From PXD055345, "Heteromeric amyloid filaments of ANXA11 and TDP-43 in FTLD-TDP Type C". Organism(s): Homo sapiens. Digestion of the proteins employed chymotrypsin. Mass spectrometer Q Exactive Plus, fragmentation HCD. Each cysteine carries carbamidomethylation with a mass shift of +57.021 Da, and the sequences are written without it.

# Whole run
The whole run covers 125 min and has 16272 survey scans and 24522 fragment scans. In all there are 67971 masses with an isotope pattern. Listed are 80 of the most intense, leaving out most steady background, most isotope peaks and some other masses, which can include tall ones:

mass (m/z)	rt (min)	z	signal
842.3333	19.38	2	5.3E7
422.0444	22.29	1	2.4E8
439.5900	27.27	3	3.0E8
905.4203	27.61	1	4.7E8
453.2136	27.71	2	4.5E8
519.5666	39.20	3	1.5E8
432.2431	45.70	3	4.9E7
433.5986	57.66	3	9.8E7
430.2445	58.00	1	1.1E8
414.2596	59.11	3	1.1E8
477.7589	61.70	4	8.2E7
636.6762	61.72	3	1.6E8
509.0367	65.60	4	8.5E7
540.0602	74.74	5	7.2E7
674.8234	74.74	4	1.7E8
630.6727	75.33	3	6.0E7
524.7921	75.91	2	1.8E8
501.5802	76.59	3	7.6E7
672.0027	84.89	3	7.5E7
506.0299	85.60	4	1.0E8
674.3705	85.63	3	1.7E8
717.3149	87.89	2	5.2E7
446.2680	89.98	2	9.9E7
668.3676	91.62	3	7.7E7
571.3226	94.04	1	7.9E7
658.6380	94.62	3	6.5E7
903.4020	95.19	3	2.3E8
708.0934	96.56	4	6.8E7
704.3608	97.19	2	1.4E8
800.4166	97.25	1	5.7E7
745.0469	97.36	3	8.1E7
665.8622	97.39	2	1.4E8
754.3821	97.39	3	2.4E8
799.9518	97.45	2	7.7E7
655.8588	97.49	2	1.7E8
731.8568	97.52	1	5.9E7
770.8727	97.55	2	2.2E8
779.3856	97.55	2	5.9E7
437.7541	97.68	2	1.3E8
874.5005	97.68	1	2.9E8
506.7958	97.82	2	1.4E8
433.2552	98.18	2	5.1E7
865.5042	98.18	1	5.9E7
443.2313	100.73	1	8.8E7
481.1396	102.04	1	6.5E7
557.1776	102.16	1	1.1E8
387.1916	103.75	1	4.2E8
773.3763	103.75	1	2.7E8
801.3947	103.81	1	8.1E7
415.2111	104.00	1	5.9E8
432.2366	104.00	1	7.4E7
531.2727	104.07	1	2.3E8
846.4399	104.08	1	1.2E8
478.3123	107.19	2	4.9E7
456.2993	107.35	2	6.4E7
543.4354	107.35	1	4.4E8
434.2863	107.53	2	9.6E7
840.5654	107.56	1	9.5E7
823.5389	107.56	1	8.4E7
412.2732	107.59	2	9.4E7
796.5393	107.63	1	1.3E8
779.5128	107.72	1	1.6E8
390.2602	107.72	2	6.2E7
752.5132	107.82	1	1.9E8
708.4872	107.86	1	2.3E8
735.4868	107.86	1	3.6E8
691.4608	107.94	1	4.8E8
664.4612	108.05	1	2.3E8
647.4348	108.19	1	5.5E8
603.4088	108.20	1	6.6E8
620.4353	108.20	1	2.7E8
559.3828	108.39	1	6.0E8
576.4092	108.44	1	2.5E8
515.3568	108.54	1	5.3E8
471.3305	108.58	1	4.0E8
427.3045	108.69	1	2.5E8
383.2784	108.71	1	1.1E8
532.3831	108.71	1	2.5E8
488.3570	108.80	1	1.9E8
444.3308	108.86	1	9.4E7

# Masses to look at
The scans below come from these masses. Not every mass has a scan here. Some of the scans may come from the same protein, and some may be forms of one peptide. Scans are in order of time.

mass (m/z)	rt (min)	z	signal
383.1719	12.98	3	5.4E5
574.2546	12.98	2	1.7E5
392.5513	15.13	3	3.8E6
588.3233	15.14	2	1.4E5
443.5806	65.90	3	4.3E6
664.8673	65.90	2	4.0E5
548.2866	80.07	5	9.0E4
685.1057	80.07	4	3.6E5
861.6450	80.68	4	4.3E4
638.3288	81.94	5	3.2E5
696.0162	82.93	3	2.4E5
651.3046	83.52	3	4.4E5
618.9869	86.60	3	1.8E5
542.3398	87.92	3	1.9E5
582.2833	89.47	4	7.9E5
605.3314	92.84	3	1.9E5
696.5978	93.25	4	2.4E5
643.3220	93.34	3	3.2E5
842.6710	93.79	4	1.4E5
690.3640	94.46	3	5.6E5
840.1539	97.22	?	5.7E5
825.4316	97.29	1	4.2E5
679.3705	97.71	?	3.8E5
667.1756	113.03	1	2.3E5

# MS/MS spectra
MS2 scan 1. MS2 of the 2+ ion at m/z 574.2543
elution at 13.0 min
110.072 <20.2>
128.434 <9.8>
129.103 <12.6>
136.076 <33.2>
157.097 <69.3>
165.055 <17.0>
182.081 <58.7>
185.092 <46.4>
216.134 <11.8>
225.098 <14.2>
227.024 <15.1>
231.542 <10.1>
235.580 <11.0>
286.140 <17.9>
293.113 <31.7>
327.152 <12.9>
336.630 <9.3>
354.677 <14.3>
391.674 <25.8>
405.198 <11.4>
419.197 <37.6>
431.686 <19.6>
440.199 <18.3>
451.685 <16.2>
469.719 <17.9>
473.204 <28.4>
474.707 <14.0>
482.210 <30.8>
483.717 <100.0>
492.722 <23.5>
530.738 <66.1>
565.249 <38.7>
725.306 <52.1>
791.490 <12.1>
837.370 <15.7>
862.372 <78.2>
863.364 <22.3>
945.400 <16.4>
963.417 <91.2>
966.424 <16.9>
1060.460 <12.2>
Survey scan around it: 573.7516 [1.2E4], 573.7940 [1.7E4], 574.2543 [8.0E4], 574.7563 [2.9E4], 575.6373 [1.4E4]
Sequence: SPTHREEEY
Probability correct: 98%
Protein: Filaggrin (FLG, P20930), a common contaminant
Explained peaks:
imm(H)	110.072
imm(Y)	136.076
a2	157.097
y1	182.081
b2	185.092
b3	286.140
y2-18	293.113
b6^2	354.677
b7^2	419.197
y6^2	431.686
y7-18^2	473.204
b8-18^2	474.707
y7^2	482.210
b8^2	483.717
y8^2	530.738
prec-18^2	565.249
y5	725.306
b7	837.370
y6	862.372
y7-18	945.400
y7	963.417
b8	966.424
y8	1060.460

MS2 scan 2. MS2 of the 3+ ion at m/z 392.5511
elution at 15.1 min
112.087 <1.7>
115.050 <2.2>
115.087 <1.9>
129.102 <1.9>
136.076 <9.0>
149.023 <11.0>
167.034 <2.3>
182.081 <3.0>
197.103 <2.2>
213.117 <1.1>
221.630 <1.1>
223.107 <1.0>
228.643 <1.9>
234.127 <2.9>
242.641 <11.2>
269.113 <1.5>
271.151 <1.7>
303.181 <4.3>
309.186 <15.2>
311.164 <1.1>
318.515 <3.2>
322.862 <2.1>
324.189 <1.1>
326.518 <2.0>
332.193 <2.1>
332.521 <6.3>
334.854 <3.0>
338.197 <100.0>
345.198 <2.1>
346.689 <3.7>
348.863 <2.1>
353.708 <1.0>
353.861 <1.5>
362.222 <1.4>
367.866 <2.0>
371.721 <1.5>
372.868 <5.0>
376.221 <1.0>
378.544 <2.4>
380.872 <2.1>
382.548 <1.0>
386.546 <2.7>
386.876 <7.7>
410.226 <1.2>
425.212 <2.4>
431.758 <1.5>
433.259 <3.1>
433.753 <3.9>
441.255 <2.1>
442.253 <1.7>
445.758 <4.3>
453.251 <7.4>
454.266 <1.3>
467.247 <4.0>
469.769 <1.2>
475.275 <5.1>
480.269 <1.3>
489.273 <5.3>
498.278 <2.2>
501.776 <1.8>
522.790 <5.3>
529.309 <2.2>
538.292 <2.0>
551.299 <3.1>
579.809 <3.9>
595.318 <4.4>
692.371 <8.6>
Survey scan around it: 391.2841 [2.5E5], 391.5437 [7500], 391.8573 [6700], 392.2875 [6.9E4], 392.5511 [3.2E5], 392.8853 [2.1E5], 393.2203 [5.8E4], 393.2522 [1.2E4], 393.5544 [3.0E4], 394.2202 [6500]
Sequence: GGRGRPGIRSY
Probability correct: 99%
Protein: Hyaluronan and proteoglycan link protein 2 (HAPLN2, Q9GZV7)
Explained peaks:
imm(R-17)	112.087
b2	115.050
imm(Y)	136.076
y1	182.081
b5-17^2	234.127
b5^2	242.641
y2	269.113
b3	271.151
b7-17^2	311.164
y6^2	346.689
b8^2	376.221
prec-18^3	386.546
prec-17^3	386.876
y3	425.212
b9-17^2	445.758
y8^2	453.251
b9^2	454.266
b5-17	467.247
b10-17^2	489.273
y9-17^2	522.790
y4	538.292
y10-17^2	551.299
y5	595.318
y6	692.371

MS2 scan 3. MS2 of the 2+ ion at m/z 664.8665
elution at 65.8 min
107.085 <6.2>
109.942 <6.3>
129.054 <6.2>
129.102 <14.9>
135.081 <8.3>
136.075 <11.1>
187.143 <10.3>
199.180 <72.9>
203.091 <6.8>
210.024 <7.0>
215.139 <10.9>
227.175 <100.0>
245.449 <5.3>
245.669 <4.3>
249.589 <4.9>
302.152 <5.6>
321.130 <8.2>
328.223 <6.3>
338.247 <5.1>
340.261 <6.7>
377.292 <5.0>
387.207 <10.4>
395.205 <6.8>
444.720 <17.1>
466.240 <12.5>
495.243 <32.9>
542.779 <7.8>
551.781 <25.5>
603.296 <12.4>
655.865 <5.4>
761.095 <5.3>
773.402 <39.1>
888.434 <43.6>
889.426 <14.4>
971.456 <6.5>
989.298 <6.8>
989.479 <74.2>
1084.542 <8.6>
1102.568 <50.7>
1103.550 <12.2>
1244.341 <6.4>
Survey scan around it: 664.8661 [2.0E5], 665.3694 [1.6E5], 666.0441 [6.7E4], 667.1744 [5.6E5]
Sequence: ILITN[Deamidated]GLHARGY
Probability correct: 99%
Protein: Hyaluronan and proteoglycan link protein 2 (HAPLN2, Q9GZV7)
Explained peaks:
imm(Y)	136.075
int(IT-28)	187.143
a2	199.180
int(IT)	215.139
b2	227.175
int(LIT)	328.223
b3	340.261
y7^2	387.207
y3	395.205
y8^2	444.720
y4	466.240
y9^2	495.243
y10-18^2	542.779
y10^2	551.781
y5	603.296
prec-18^2	655.865
y7	773.402
y8	888.434
y9-18	971.456
y9	989.479
y10-18	1084.542
y10	1102.568

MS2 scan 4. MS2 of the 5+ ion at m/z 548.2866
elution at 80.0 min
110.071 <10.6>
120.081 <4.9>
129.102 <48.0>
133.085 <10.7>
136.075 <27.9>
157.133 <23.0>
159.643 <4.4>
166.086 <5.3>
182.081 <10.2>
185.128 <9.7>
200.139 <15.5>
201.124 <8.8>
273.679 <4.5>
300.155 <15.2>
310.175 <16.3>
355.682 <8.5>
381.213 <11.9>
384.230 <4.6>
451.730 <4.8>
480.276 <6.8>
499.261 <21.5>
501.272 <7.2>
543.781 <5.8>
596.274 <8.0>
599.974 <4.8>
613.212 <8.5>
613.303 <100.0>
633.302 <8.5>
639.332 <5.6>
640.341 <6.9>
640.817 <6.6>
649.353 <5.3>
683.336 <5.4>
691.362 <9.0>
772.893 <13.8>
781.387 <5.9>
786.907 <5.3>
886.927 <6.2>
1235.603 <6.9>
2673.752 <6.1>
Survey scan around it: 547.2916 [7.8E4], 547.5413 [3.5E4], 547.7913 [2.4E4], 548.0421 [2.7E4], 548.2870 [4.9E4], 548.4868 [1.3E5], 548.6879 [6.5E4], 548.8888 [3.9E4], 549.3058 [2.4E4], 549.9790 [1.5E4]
Sequence: RNIDNPALADIYTEHAHQVVVAKY
Probability correct: 90%
Protein: WD repeat-containing protein 1 (WDR1, O75083)
Explained peaks:
imm(H)	110.071
imm(Y)	136.075
int(AL-28)	157.133
y1	182.081
int(AL)	185.128
int(AK)	200.139
int(LAD)	300.155
y2	310.175
b6^2	355.682
y3	381.213
b3	384.230
y4	480.276
b4	499.261
b5-17	596.274
b5	613.303
y12^2	691.362
y13^2	772.893
b7	781.387

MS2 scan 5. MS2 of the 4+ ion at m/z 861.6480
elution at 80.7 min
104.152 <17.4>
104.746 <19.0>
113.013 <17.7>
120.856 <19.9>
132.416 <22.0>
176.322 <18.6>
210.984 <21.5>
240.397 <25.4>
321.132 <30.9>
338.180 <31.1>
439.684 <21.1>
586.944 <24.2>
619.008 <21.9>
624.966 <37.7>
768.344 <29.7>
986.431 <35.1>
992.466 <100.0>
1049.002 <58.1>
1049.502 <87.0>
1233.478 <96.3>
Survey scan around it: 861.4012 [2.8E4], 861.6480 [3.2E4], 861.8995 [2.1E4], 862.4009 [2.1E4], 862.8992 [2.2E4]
Sequence: AGKGHTNQVSRMTVDESGQLISCSMDDTVRY picked at isotope +1
Probability correct: 60%
Protein: WD repeat-containing protein 1 (WDR1, O75083), if the peptide is right
Explained peaks:
y2	338.180
y6	768.344
y8	986.431
b19^2	992.466
b20^2	1049.002
b20^2 M+1	1049.502
y10	1233.478

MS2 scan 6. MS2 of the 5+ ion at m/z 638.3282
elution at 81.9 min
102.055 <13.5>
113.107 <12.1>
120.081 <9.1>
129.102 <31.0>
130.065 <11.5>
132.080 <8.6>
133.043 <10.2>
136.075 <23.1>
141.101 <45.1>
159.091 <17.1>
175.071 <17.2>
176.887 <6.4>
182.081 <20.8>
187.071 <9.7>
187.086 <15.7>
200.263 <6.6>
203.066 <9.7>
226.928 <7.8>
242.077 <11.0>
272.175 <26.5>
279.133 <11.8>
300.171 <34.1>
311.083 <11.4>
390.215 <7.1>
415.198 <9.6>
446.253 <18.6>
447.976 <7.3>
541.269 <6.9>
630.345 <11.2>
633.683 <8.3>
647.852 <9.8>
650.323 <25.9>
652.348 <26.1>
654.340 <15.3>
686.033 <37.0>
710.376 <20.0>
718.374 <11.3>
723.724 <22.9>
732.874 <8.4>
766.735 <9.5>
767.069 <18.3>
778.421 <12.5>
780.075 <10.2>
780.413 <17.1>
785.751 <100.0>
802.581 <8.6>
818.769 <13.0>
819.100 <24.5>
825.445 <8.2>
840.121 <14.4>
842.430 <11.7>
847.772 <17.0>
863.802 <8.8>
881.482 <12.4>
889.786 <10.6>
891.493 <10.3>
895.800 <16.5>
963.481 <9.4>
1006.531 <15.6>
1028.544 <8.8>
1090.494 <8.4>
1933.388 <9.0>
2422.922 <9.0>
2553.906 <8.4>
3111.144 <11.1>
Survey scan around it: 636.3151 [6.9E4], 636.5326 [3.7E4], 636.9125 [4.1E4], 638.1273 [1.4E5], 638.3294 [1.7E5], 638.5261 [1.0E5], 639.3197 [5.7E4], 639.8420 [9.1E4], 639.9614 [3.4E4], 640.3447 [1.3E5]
Sequence: LWDSGSSVGEITGHNKVINSVDIKQSRPY picked at isotope +1
Probability correct: 95%
Protein: WD repeat-containing protein 1 (WDR1, O75083)
Explained peaks:
imm(E)	102.055
imm(Y)	136.075
imm(W)	159.091
int(SS)	175.071
y1	182.081
int(GE)	187.071
int(DS)	203.066
a2	272.175
y2	279.133
b2	300.171
b3	415.198
y7^2	446.253
y5	650.323
y17^3	652.348
y18^3	686.033
y12^2	710.376
y19^3	723.724
y20^3	766.735
y20^3 M+1	767.069
y6	778.421
y21^3	785.751
y22^3	818.769
y22^3 M+1	819.100
y23^3	847.772
y7	891.493
y25^3	895.800
y8	1006.531
y18^2	1028.544

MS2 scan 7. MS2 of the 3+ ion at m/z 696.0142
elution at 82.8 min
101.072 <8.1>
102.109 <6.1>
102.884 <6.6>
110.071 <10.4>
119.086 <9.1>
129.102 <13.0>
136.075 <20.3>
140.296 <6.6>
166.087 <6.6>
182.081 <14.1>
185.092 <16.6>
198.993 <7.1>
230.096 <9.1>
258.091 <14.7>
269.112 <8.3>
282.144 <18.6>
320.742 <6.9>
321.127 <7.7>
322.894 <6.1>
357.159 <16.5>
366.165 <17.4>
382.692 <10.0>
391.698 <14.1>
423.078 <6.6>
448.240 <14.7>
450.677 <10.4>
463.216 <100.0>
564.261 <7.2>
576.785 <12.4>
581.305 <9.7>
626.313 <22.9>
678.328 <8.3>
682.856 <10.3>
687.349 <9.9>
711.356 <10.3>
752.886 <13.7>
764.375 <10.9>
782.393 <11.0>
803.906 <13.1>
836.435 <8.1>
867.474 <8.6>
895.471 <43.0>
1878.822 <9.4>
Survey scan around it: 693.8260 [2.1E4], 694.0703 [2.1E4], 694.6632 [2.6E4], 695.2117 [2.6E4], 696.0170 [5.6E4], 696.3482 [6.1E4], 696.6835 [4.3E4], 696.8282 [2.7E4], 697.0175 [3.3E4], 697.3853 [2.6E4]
Sequence: SHRGATATLPCVLGTTPPSY
Probability correct: 99%
Protein: Hyaluronan and proteoglycan link protein 2 (HAPLN2, Q9GZV7)
Explained peaks:
imm(H)	110.071
imm(Y)	136.075
y1	182.081
int(PS)	185.092
int(PC-28)	230.096
int(PC)	258.091
y2	269.112
int(PPS)	282.144
int(PCV)	357.159
y3	366.165
b8-18^2	382.692
b8^2	391.698
b9^2	448.240
y4	463.216
y5	564.261
b11^2	576.785
b12^2	626.313
b13^2	682.856
b14^2	711.356
b15-18^2	752.886
b8-18	764.375
b8	782.393
b16-17^2	803.906
a9	867.474
b9	895.471

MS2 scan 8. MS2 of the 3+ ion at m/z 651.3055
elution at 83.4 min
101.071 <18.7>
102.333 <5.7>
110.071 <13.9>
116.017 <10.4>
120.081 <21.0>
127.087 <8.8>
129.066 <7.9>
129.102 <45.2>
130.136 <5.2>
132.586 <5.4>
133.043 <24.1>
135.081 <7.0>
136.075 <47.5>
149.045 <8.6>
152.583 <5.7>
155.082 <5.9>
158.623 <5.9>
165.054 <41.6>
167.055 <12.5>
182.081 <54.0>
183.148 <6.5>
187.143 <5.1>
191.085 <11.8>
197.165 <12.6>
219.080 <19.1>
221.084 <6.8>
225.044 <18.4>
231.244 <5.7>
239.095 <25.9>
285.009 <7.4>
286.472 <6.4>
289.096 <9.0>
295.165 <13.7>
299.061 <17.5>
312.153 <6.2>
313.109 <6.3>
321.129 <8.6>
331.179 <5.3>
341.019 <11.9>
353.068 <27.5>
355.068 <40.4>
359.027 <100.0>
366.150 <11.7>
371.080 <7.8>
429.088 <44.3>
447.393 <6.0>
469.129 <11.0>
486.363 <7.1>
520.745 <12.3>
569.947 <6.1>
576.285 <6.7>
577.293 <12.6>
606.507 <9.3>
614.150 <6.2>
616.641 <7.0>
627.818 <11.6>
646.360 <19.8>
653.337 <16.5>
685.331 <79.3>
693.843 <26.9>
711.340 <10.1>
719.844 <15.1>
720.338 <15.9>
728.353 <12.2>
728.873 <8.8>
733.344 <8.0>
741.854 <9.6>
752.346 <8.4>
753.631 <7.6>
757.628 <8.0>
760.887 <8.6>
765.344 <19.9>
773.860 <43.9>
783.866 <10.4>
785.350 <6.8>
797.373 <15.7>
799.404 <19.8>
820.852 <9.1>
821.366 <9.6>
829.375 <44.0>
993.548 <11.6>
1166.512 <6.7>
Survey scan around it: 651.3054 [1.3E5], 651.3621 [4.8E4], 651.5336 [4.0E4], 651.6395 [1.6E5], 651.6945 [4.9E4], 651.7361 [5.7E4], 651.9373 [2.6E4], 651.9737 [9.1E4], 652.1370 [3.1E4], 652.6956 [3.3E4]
Sequence: M[Oxidation]AFKDRFQLTDCQIY
Probability correct: 99%
Protein: Dihydropyrimidinase-related protein 2 (DPYSL2, Q16555)
Explained peaks:
imm(Q)	101.071
imm(F)	120.081
imm(C(cam))	133.043
imm(Y)	136.075
b2-64	155.082
y1	182.081
a2	191.085
b2	219.080
y2	295.165
b3	366.150
b9^2	577.293
b10^2	627.818
b11^2	685.331
b12^2	765.344
b13^2	829.375

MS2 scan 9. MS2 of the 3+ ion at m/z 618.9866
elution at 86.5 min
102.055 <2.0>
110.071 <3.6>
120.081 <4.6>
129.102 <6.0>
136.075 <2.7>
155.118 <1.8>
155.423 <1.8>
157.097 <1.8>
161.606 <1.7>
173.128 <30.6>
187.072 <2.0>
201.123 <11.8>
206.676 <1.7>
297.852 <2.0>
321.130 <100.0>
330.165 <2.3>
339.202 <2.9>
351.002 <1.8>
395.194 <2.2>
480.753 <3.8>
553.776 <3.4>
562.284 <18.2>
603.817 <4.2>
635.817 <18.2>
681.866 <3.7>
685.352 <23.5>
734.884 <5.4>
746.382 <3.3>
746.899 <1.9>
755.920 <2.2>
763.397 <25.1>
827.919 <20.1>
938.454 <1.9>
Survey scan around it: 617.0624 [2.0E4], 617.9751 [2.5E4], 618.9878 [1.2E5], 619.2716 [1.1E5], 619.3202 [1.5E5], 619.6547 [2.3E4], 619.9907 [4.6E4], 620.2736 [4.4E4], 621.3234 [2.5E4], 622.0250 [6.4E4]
Sequence: SLEGVVFPYQPSRGRY
Probability correct: 90%
Protein: Hyaluronan and proteoglycan link protein 2 (HAPLN2, Q9GZV7)
Explained peaks:
imm(E)	102.055
imm(F)	120.081
int(GV-28)	129.102
imm(Y)	136.075
int(GV)	157.097
a2	173.128
int(EG)	187.072
b2	201.123
b3	330.165
y9-17^2	553.776
y9^2	562.284
y10^2	635.817
y11^2	685.352
y12^2	734.884
y13^2	763.397
y14^2	827.919

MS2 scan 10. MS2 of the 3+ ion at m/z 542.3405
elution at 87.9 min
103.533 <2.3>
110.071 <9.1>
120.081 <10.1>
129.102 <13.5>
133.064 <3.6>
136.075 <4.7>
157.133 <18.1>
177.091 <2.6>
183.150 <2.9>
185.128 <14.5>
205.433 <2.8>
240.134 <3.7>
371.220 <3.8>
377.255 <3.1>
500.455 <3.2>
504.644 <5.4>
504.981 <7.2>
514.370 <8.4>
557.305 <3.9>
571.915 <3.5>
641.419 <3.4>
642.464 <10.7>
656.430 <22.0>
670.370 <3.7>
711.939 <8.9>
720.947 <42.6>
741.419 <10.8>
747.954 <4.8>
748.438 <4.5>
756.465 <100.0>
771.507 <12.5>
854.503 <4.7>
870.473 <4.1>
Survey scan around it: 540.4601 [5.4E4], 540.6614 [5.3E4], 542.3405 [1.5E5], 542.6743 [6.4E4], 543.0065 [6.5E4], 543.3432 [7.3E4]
Sequence: IAESRIAIEKIRLL
Probability correct: 99%
Protein: Acyl-CoA dehydrogenase family member 11 (ACAD11, Q709F0)
Explained peaks:
a2	157.133
b2	185.128
b7^2	371.220
y6-18^2	377.255
y13^3	504.644
y13^3 M+1	504.981
y4	514.370
b5	557.305
y5	642.464
y11^2	656.430
y12-18^2	711.939
y12^2	720.947
b7	741.419
y13-17^2	747.954
y13^2	756.465
y6	771.507
b8	854.503

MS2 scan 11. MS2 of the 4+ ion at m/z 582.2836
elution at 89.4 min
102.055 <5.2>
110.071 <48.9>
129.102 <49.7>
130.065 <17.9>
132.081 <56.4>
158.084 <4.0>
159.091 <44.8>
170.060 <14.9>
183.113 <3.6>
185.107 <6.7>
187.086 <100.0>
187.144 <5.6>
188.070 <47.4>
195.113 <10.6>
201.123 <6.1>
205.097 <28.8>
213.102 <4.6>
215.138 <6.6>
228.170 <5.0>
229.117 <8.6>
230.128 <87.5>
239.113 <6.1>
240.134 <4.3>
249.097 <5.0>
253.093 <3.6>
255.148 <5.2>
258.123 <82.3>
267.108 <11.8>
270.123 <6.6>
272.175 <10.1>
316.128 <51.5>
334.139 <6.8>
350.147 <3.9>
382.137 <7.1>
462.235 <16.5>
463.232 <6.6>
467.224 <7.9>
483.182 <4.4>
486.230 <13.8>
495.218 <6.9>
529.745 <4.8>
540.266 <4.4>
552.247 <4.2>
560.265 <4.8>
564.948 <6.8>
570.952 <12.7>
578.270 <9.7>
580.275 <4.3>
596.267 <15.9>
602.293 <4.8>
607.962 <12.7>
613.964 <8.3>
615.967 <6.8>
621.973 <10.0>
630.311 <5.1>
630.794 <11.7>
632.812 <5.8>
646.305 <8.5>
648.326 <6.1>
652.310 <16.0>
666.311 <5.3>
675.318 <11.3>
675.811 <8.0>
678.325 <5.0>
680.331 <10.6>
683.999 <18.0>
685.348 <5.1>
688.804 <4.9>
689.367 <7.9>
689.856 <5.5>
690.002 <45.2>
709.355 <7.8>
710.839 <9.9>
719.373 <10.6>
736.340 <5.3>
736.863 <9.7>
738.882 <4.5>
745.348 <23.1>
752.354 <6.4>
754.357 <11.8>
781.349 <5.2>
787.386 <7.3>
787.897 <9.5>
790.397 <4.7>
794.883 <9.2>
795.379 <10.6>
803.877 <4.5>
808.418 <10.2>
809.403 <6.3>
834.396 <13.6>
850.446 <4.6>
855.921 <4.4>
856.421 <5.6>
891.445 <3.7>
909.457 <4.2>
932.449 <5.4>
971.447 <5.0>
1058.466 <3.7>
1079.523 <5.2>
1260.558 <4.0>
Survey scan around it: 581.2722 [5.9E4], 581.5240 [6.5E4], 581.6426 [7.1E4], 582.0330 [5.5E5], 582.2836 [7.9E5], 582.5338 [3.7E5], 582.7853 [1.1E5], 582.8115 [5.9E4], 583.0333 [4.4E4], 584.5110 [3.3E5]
Sequence: AWLDEHTLVTTSHDASVKEW picked at isotope +1
Probability correct: 99%
Protein: WD repeat-containing protein 1 (WDR1, O75083)
Explained peaks:
imm(E)	102.055
imm(H)	110.071
imm(W)	159.091
int(VT-18)	183.113
y1-18	187.086
int(TL-28)	187.144
int(VT)	201.123
y1	205.097
int(TL)	215.138
int(VK)	228.170
int(LD)	229.117
a2	230.128
int(HT)	239.113
int(EH-18)	249.097
int(HD)	253.093
b2	258.123
int(EH)	267.108
y2-18	316.128
y2	334.139
int(DEH)	382.137
y3	462.235
int(DEHT)	483.182
b4	486.230
int(LDEH)	495.218
y9^2	529.745
y15^3	570.952
y10^2	580.275
y16^3	613.964
b17^3	621.973
y11^2	630.794
y5	648.326
y17^3	652.310
y12^2	680.331
y18^3	690.002
y6	719.373
y13^2	736.863
y14^2	787.386
b14-18^2	794.883
b14-18^2 M+1	795.379
b14^2	803.877
y7	834.396
y15^2	855.921
y15^2 M+1	856.421
b17^2	932.449
y8	971.447

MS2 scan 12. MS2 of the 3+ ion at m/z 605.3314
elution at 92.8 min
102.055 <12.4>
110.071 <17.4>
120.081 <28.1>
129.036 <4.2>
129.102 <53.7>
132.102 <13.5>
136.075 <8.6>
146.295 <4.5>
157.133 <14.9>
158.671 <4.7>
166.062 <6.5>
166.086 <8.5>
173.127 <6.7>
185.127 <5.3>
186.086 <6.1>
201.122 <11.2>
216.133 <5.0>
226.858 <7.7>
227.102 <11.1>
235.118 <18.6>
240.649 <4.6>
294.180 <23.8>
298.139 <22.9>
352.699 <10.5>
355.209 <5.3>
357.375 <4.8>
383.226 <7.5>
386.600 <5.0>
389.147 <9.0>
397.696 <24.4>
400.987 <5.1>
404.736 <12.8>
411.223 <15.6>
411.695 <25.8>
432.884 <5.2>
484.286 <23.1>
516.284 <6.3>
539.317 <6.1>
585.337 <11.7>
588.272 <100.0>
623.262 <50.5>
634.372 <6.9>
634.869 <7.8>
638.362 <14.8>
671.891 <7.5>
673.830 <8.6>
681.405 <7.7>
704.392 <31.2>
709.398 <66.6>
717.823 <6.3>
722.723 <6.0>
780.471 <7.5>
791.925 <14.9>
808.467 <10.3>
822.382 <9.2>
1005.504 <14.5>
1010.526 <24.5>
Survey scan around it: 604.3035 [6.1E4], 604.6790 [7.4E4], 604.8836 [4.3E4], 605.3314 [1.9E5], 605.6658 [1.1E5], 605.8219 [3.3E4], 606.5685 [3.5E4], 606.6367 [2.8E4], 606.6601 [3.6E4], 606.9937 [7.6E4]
Sequence: VRLDPGAVSDVPEAIKF picked at isotope +1
Probability correct: 99%
Protein: Phosphatidylinositol 4-kinase alpha (PI4KA, P42356)
Explained peaks:
imm(E)	102.055
b2-17^2	120.081
y1	166.086
y2	294.180
int(PEA)	298.139
y6^2	352.699
b7^2	355.209
b8^2	404.736
int(PEAI)	411.223
b4	484.286
int(PEAIK)	539.317
b6	638.362
a7	681.405
y6	704.392
b7	709.398
a8	780.471
b8	808.467
b10	1010.526

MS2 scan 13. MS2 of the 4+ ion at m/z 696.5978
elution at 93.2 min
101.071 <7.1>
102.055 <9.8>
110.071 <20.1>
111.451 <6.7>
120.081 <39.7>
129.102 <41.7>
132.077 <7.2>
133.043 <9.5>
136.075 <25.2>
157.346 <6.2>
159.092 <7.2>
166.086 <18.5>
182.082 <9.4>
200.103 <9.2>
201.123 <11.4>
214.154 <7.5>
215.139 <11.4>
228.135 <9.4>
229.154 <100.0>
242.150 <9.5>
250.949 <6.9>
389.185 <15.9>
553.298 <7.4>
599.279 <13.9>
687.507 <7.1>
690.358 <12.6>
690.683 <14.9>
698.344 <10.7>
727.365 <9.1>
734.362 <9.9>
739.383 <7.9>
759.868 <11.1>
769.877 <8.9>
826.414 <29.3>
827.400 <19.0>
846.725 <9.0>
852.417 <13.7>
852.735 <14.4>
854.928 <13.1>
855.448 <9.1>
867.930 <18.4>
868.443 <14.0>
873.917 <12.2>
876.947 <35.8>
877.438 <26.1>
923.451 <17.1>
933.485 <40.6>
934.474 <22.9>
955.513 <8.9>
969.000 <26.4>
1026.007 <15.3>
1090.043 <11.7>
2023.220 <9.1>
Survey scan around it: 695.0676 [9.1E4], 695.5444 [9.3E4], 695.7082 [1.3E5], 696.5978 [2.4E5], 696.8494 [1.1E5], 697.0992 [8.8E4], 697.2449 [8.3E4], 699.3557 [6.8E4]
Sequence: SRPEEVEAEAVNRAITIANQTNCPL picked at isotope +1
Probability correct: 70%
Alternatives: SRPEEVEAEAVNRAITIANQTN[Deamidated]CPL - 20%; SRPEEVEAEAVNRAITIAN[Deamidated]QTNCPL - 5%
Either deamidation, or the instrument picked a heavier isotope.
Protein: Dihydropyrimidinase-related protein 2 (DPYSL2, Q16555)
Explained peaks under the best match:
imm(Q)	101.071
imm(E)	102.055
imm(C(cam))	133.043
int(IT)	215.139
y2	229.154
y3	389.185
b5	599.279
b6	698.344
b13^2	734.362
b14^2	769.877
b15^2	826.414
b7	827.400
b16-18^2	867.930
b16-17^2	868.443
b16^2	876.947
b17^2	933.485
y17-17^2	934.474
b18^2	969.000
b20^2	1090.043

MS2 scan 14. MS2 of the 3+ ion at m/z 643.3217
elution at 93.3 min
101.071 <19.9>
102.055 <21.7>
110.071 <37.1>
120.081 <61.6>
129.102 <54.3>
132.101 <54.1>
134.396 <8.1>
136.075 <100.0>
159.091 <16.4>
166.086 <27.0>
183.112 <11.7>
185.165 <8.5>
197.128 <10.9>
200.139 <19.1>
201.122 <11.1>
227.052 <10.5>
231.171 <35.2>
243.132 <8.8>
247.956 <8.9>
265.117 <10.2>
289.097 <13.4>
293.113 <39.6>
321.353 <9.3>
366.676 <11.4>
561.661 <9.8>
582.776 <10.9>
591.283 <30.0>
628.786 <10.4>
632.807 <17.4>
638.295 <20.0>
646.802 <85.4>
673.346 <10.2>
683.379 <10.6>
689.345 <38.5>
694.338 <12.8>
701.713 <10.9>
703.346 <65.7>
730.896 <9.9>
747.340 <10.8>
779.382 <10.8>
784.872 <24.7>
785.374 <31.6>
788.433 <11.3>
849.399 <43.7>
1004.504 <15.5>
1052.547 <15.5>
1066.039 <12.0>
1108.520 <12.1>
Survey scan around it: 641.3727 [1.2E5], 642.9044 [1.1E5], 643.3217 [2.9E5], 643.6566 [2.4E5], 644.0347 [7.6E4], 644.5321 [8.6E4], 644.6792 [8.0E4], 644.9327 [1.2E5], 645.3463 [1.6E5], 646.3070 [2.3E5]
Sequence: KDRFQLTDCQIYEVL
Probability correct: 99%
Protein: Dihydropyrimidinase-related protein 2 (DPYSL2, Q16555)
Explained peaks:
imm(Q)	101.071
imm(E)	102.055
imm(F)	120.081
y1	132.101
imm(Y)	136.075
y2	231.171
int(YE-28)	265.117
int(CQ)	289.097
int(YE)	293.113
b9^2	582.776
b10-17^2	638.295
b10^2	646.802
b11-18^2	694.338
b11^2	703.346
b12^2	784.872
b12^2 M+1	785.374
b6	788.433
b13^2	849.399
b8	1004.504

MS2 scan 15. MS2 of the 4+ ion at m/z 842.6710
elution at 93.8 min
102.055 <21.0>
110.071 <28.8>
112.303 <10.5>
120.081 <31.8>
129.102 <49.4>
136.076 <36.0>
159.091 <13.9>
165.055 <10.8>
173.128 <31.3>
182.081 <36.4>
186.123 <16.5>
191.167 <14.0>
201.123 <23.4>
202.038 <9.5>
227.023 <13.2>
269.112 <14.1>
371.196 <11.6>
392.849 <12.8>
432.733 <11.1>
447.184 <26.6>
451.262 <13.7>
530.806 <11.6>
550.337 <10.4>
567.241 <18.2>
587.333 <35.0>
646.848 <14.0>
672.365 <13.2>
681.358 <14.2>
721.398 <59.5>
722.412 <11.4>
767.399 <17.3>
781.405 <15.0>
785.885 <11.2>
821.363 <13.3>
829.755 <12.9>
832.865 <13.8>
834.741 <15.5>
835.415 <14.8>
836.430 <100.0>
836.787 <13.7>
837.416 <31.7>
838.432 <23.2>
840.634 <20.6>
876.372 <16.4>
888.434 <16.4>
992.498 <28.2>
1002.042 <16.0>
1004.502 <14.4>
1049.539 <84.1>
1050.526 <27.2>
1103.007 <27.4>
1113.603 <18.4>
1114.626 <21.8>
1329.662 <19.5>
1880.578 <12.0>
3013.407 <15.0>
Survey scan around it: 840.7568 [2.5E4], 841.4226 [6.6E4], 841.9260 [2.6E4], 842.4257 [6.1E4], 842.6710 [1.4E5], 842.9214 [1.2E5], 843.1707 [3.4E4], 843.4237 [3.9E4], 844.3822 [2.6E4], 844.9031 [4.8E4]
Sequence: SIDNPGYEPEVVAVHPGGDTVAIGGVDGNVRLY picked at isotope +1
Probability correct: 90%
Protein: WD repeat-containing protein 1 (WDR1, O75083)
Explained peaks:
imm(E)	102.055
imm(H)	110.071
imm(Y)	136.076
a2	173.128
y1	182.081
b2	201.123
int(PGYE)	447.184
y3	451.262
y4	550.337
b6-17	567.241
y6	721.398
y7	836.430
b8	876.372
y9	992.498
y10	1049.539
b22^2	1103.007

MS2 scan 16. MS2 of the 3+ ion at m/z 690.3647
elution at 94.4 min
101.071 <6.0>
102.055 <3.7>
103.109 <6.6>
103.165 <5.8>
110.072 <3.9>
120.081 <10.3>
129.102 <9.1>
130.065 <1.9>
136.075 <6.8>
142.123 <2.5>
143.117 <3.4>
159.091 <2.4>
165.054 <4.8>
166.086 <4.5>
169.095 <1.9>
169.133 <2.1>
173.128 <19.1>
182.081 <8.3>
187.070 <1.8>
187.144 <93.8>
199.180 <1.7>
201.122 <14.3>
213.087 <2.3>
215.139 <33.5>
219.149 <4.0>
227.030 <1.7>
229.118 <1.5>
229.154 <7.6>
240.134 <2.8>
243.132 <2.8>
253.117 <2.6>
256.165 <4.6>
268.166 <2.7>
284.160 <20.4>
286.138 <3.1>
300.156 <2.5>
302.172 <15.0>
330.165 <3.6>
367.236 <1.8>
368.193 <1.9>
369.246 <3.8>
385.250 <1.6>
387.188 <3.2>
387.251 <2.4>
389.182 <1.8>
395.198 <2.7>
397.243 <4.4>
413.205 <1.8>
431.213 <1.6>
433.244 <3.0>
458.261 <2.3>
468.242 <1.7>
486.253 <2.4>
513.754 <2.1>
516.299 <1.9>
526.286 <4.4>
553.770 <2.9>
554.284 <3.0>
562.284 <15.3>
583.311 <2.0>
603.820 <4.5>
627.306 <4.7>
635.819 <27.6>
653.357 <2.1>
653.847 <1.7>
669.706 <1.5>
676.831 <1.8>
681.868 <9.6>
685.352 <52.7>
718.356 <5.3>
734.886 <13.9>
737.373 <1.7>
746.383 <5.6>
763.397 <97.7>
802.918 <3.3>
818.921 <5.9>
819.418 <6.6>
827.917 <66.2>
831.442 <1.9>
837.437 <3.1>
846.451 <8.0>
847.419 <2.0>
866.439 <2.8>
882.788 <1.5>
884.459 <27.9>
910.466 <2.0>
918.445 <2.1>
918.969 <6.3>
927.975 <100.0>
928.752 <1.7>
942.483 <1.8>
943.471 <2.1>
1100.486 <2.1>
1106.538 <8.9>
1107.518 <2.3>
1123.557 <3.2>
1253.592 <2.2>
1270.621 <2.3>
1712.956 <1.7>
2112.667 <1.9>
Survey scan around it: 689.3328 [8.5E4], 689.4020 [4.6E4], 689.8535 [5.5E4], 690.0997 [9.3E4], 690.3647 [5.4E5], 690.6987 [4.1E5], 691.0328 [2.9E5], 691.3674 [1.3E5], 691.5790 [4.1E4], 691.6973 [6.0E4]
Relative to scan 9, this peptide measures about 214.13 Da heavier. Recurring here: that scan's y9^2, y10^2, y11^2, y12^2, y13^2 and y14^2.
Sequence: TLSLEGVVFPYQPSRGRY
Probability correct: 99%
Protein: Hyaluronan and proteoglycan link protein 2 (HAPLN2, Q9GZV7)
Explained peaks:
imm(Q)	101.071
imm(E)	102.055
imm(F)	120.081
imm(Y)	136.075
int(LS-28)	173.128
y1	182.081
int(EG)	187.070
a2	187.144
int(LS)	201.122
b2	215.139
int(LE)	243.132
int(GVV)	256.165
b3-18	284.160
int(EGV)	286.138
int(LEG)	300.156
b3	302.172
int(SLE)	330.165
y6^2	368.193
int(SLEG)	387.188
int(PYQ)	389.182
y3	395.198
b4-18	397.243
y8^2	513.754
b5-18	526.286
y9-17^2	553.770
y9^2	562.284
b6-18	583.311
y10-17^2	627.306
y10^2	635.819
y11-17^2	676.831
y11^2	685.352
y6-17	718.356
y12^2	734.886
y13^2	763.397
y14-18^2	818.921
y14-18^2 M+1	819.418
y14^2	827.917
y15^2	884.459
y16-18^2	918.969
y16^2	927.975
y9-17	1106.538
y9	1123.557
y10-17	1253.592
y10	1270.621

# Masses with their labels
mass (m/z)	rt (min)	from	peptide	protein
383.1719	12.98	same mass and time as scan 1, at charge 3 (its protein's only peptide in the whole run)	SPTHREEEY	FLG, a contaminant (rests on one peptide)
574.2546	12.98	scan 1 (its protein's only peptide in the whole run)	SPTHREEEY	FLG, a contaminant (rests on one peptide)
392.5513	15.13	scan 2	GGRGRPGIRSY	HAPLN2
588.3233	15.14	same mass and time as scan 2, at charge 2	GGRGRPGIRSY	HAPLN2
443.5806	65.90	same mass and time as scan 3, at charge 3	ILITN[Deamidated]GLHARGY	HAPLN2
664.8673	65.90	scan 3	ILITN[Deamidated]GLHARGY	HAPLN2
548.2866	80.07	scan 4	RNIDNPALADIYTEHAHQVVVAKY	WDR1
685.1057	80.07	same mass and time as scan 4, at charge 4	RNIDNPALADIYTEHAHQVVVAKY	WDR1
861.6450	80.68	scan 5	AGKGHTNQVSRMTVDESGQLISCSMDDTVRY picked at isotope +1 (uncertain)	WDR1, if the peptide is right
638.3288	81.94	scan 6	LWDSGSSVGEITGHNKVINSVDIKQSRPY picked at isotope +1	WDR1
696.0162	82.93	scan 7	SHRGATATLPCVLGTTPPSY	HAPLN2
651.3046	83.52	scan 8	M[Oxidation]AFKDRFQLTDCQIY	DPYSL2
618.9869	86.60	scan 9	SLEGVVFPYQPSRGRY	HAPLN2
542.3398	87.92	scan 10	IAESRIAIEKIRLL	ACAD11
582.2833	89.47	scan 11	AWLDEHTLVTTSHDASVKEW picked at isotope +1	WDR1
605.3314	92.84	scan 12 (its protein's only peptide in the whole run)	VRLDPGAVSDVPEAIKF picked at isotope +1	PI4KA (rests on one peptide)
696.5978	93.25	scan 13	SRPEEVEAEAVNRAITIANQTNCPL picked at isotope +1 (uncertain)	DPYSL2
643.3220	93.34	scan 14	KDRFQLTDCQIYEVL	DPYSL2
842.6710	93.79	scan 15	SIDNPGYEPEVVAVHPGGDTVAIGGVDGNVRLY picked at isotope +1	WDR1
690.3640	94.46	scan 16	TLSLEGVVFPYQPSRGRY	HAPLN2
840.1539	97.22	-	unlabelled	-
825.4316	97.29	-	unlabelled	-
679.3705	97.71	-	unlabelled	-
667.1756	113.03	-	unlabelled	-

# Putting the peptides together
- Scans 2, 3, 7, 9 and 16: 5 peptides of Hyaluronan and proteoglycan link protein 2 (HAPLN2, Q9GZV7). These scans cover residues 47-66, 83-94, 142-159 and 216-226 of its 340 residues.
- Scans 4, 6, 11 and 15: 4 peptides of WD repeat-containing protein 1 (WDR1, O75083). These scans cover residues 43-66, 132-160, 440-472 and 583-602 of its 606 residues. Scan 5 may belong here too.
- Scans 8, 13 and 14: 3 peptides of Dihydropyrimidinase-related protein 2 (DPYSL2, Q16555). These scans cover residues 168-185 and 226-250 of its 572 residues.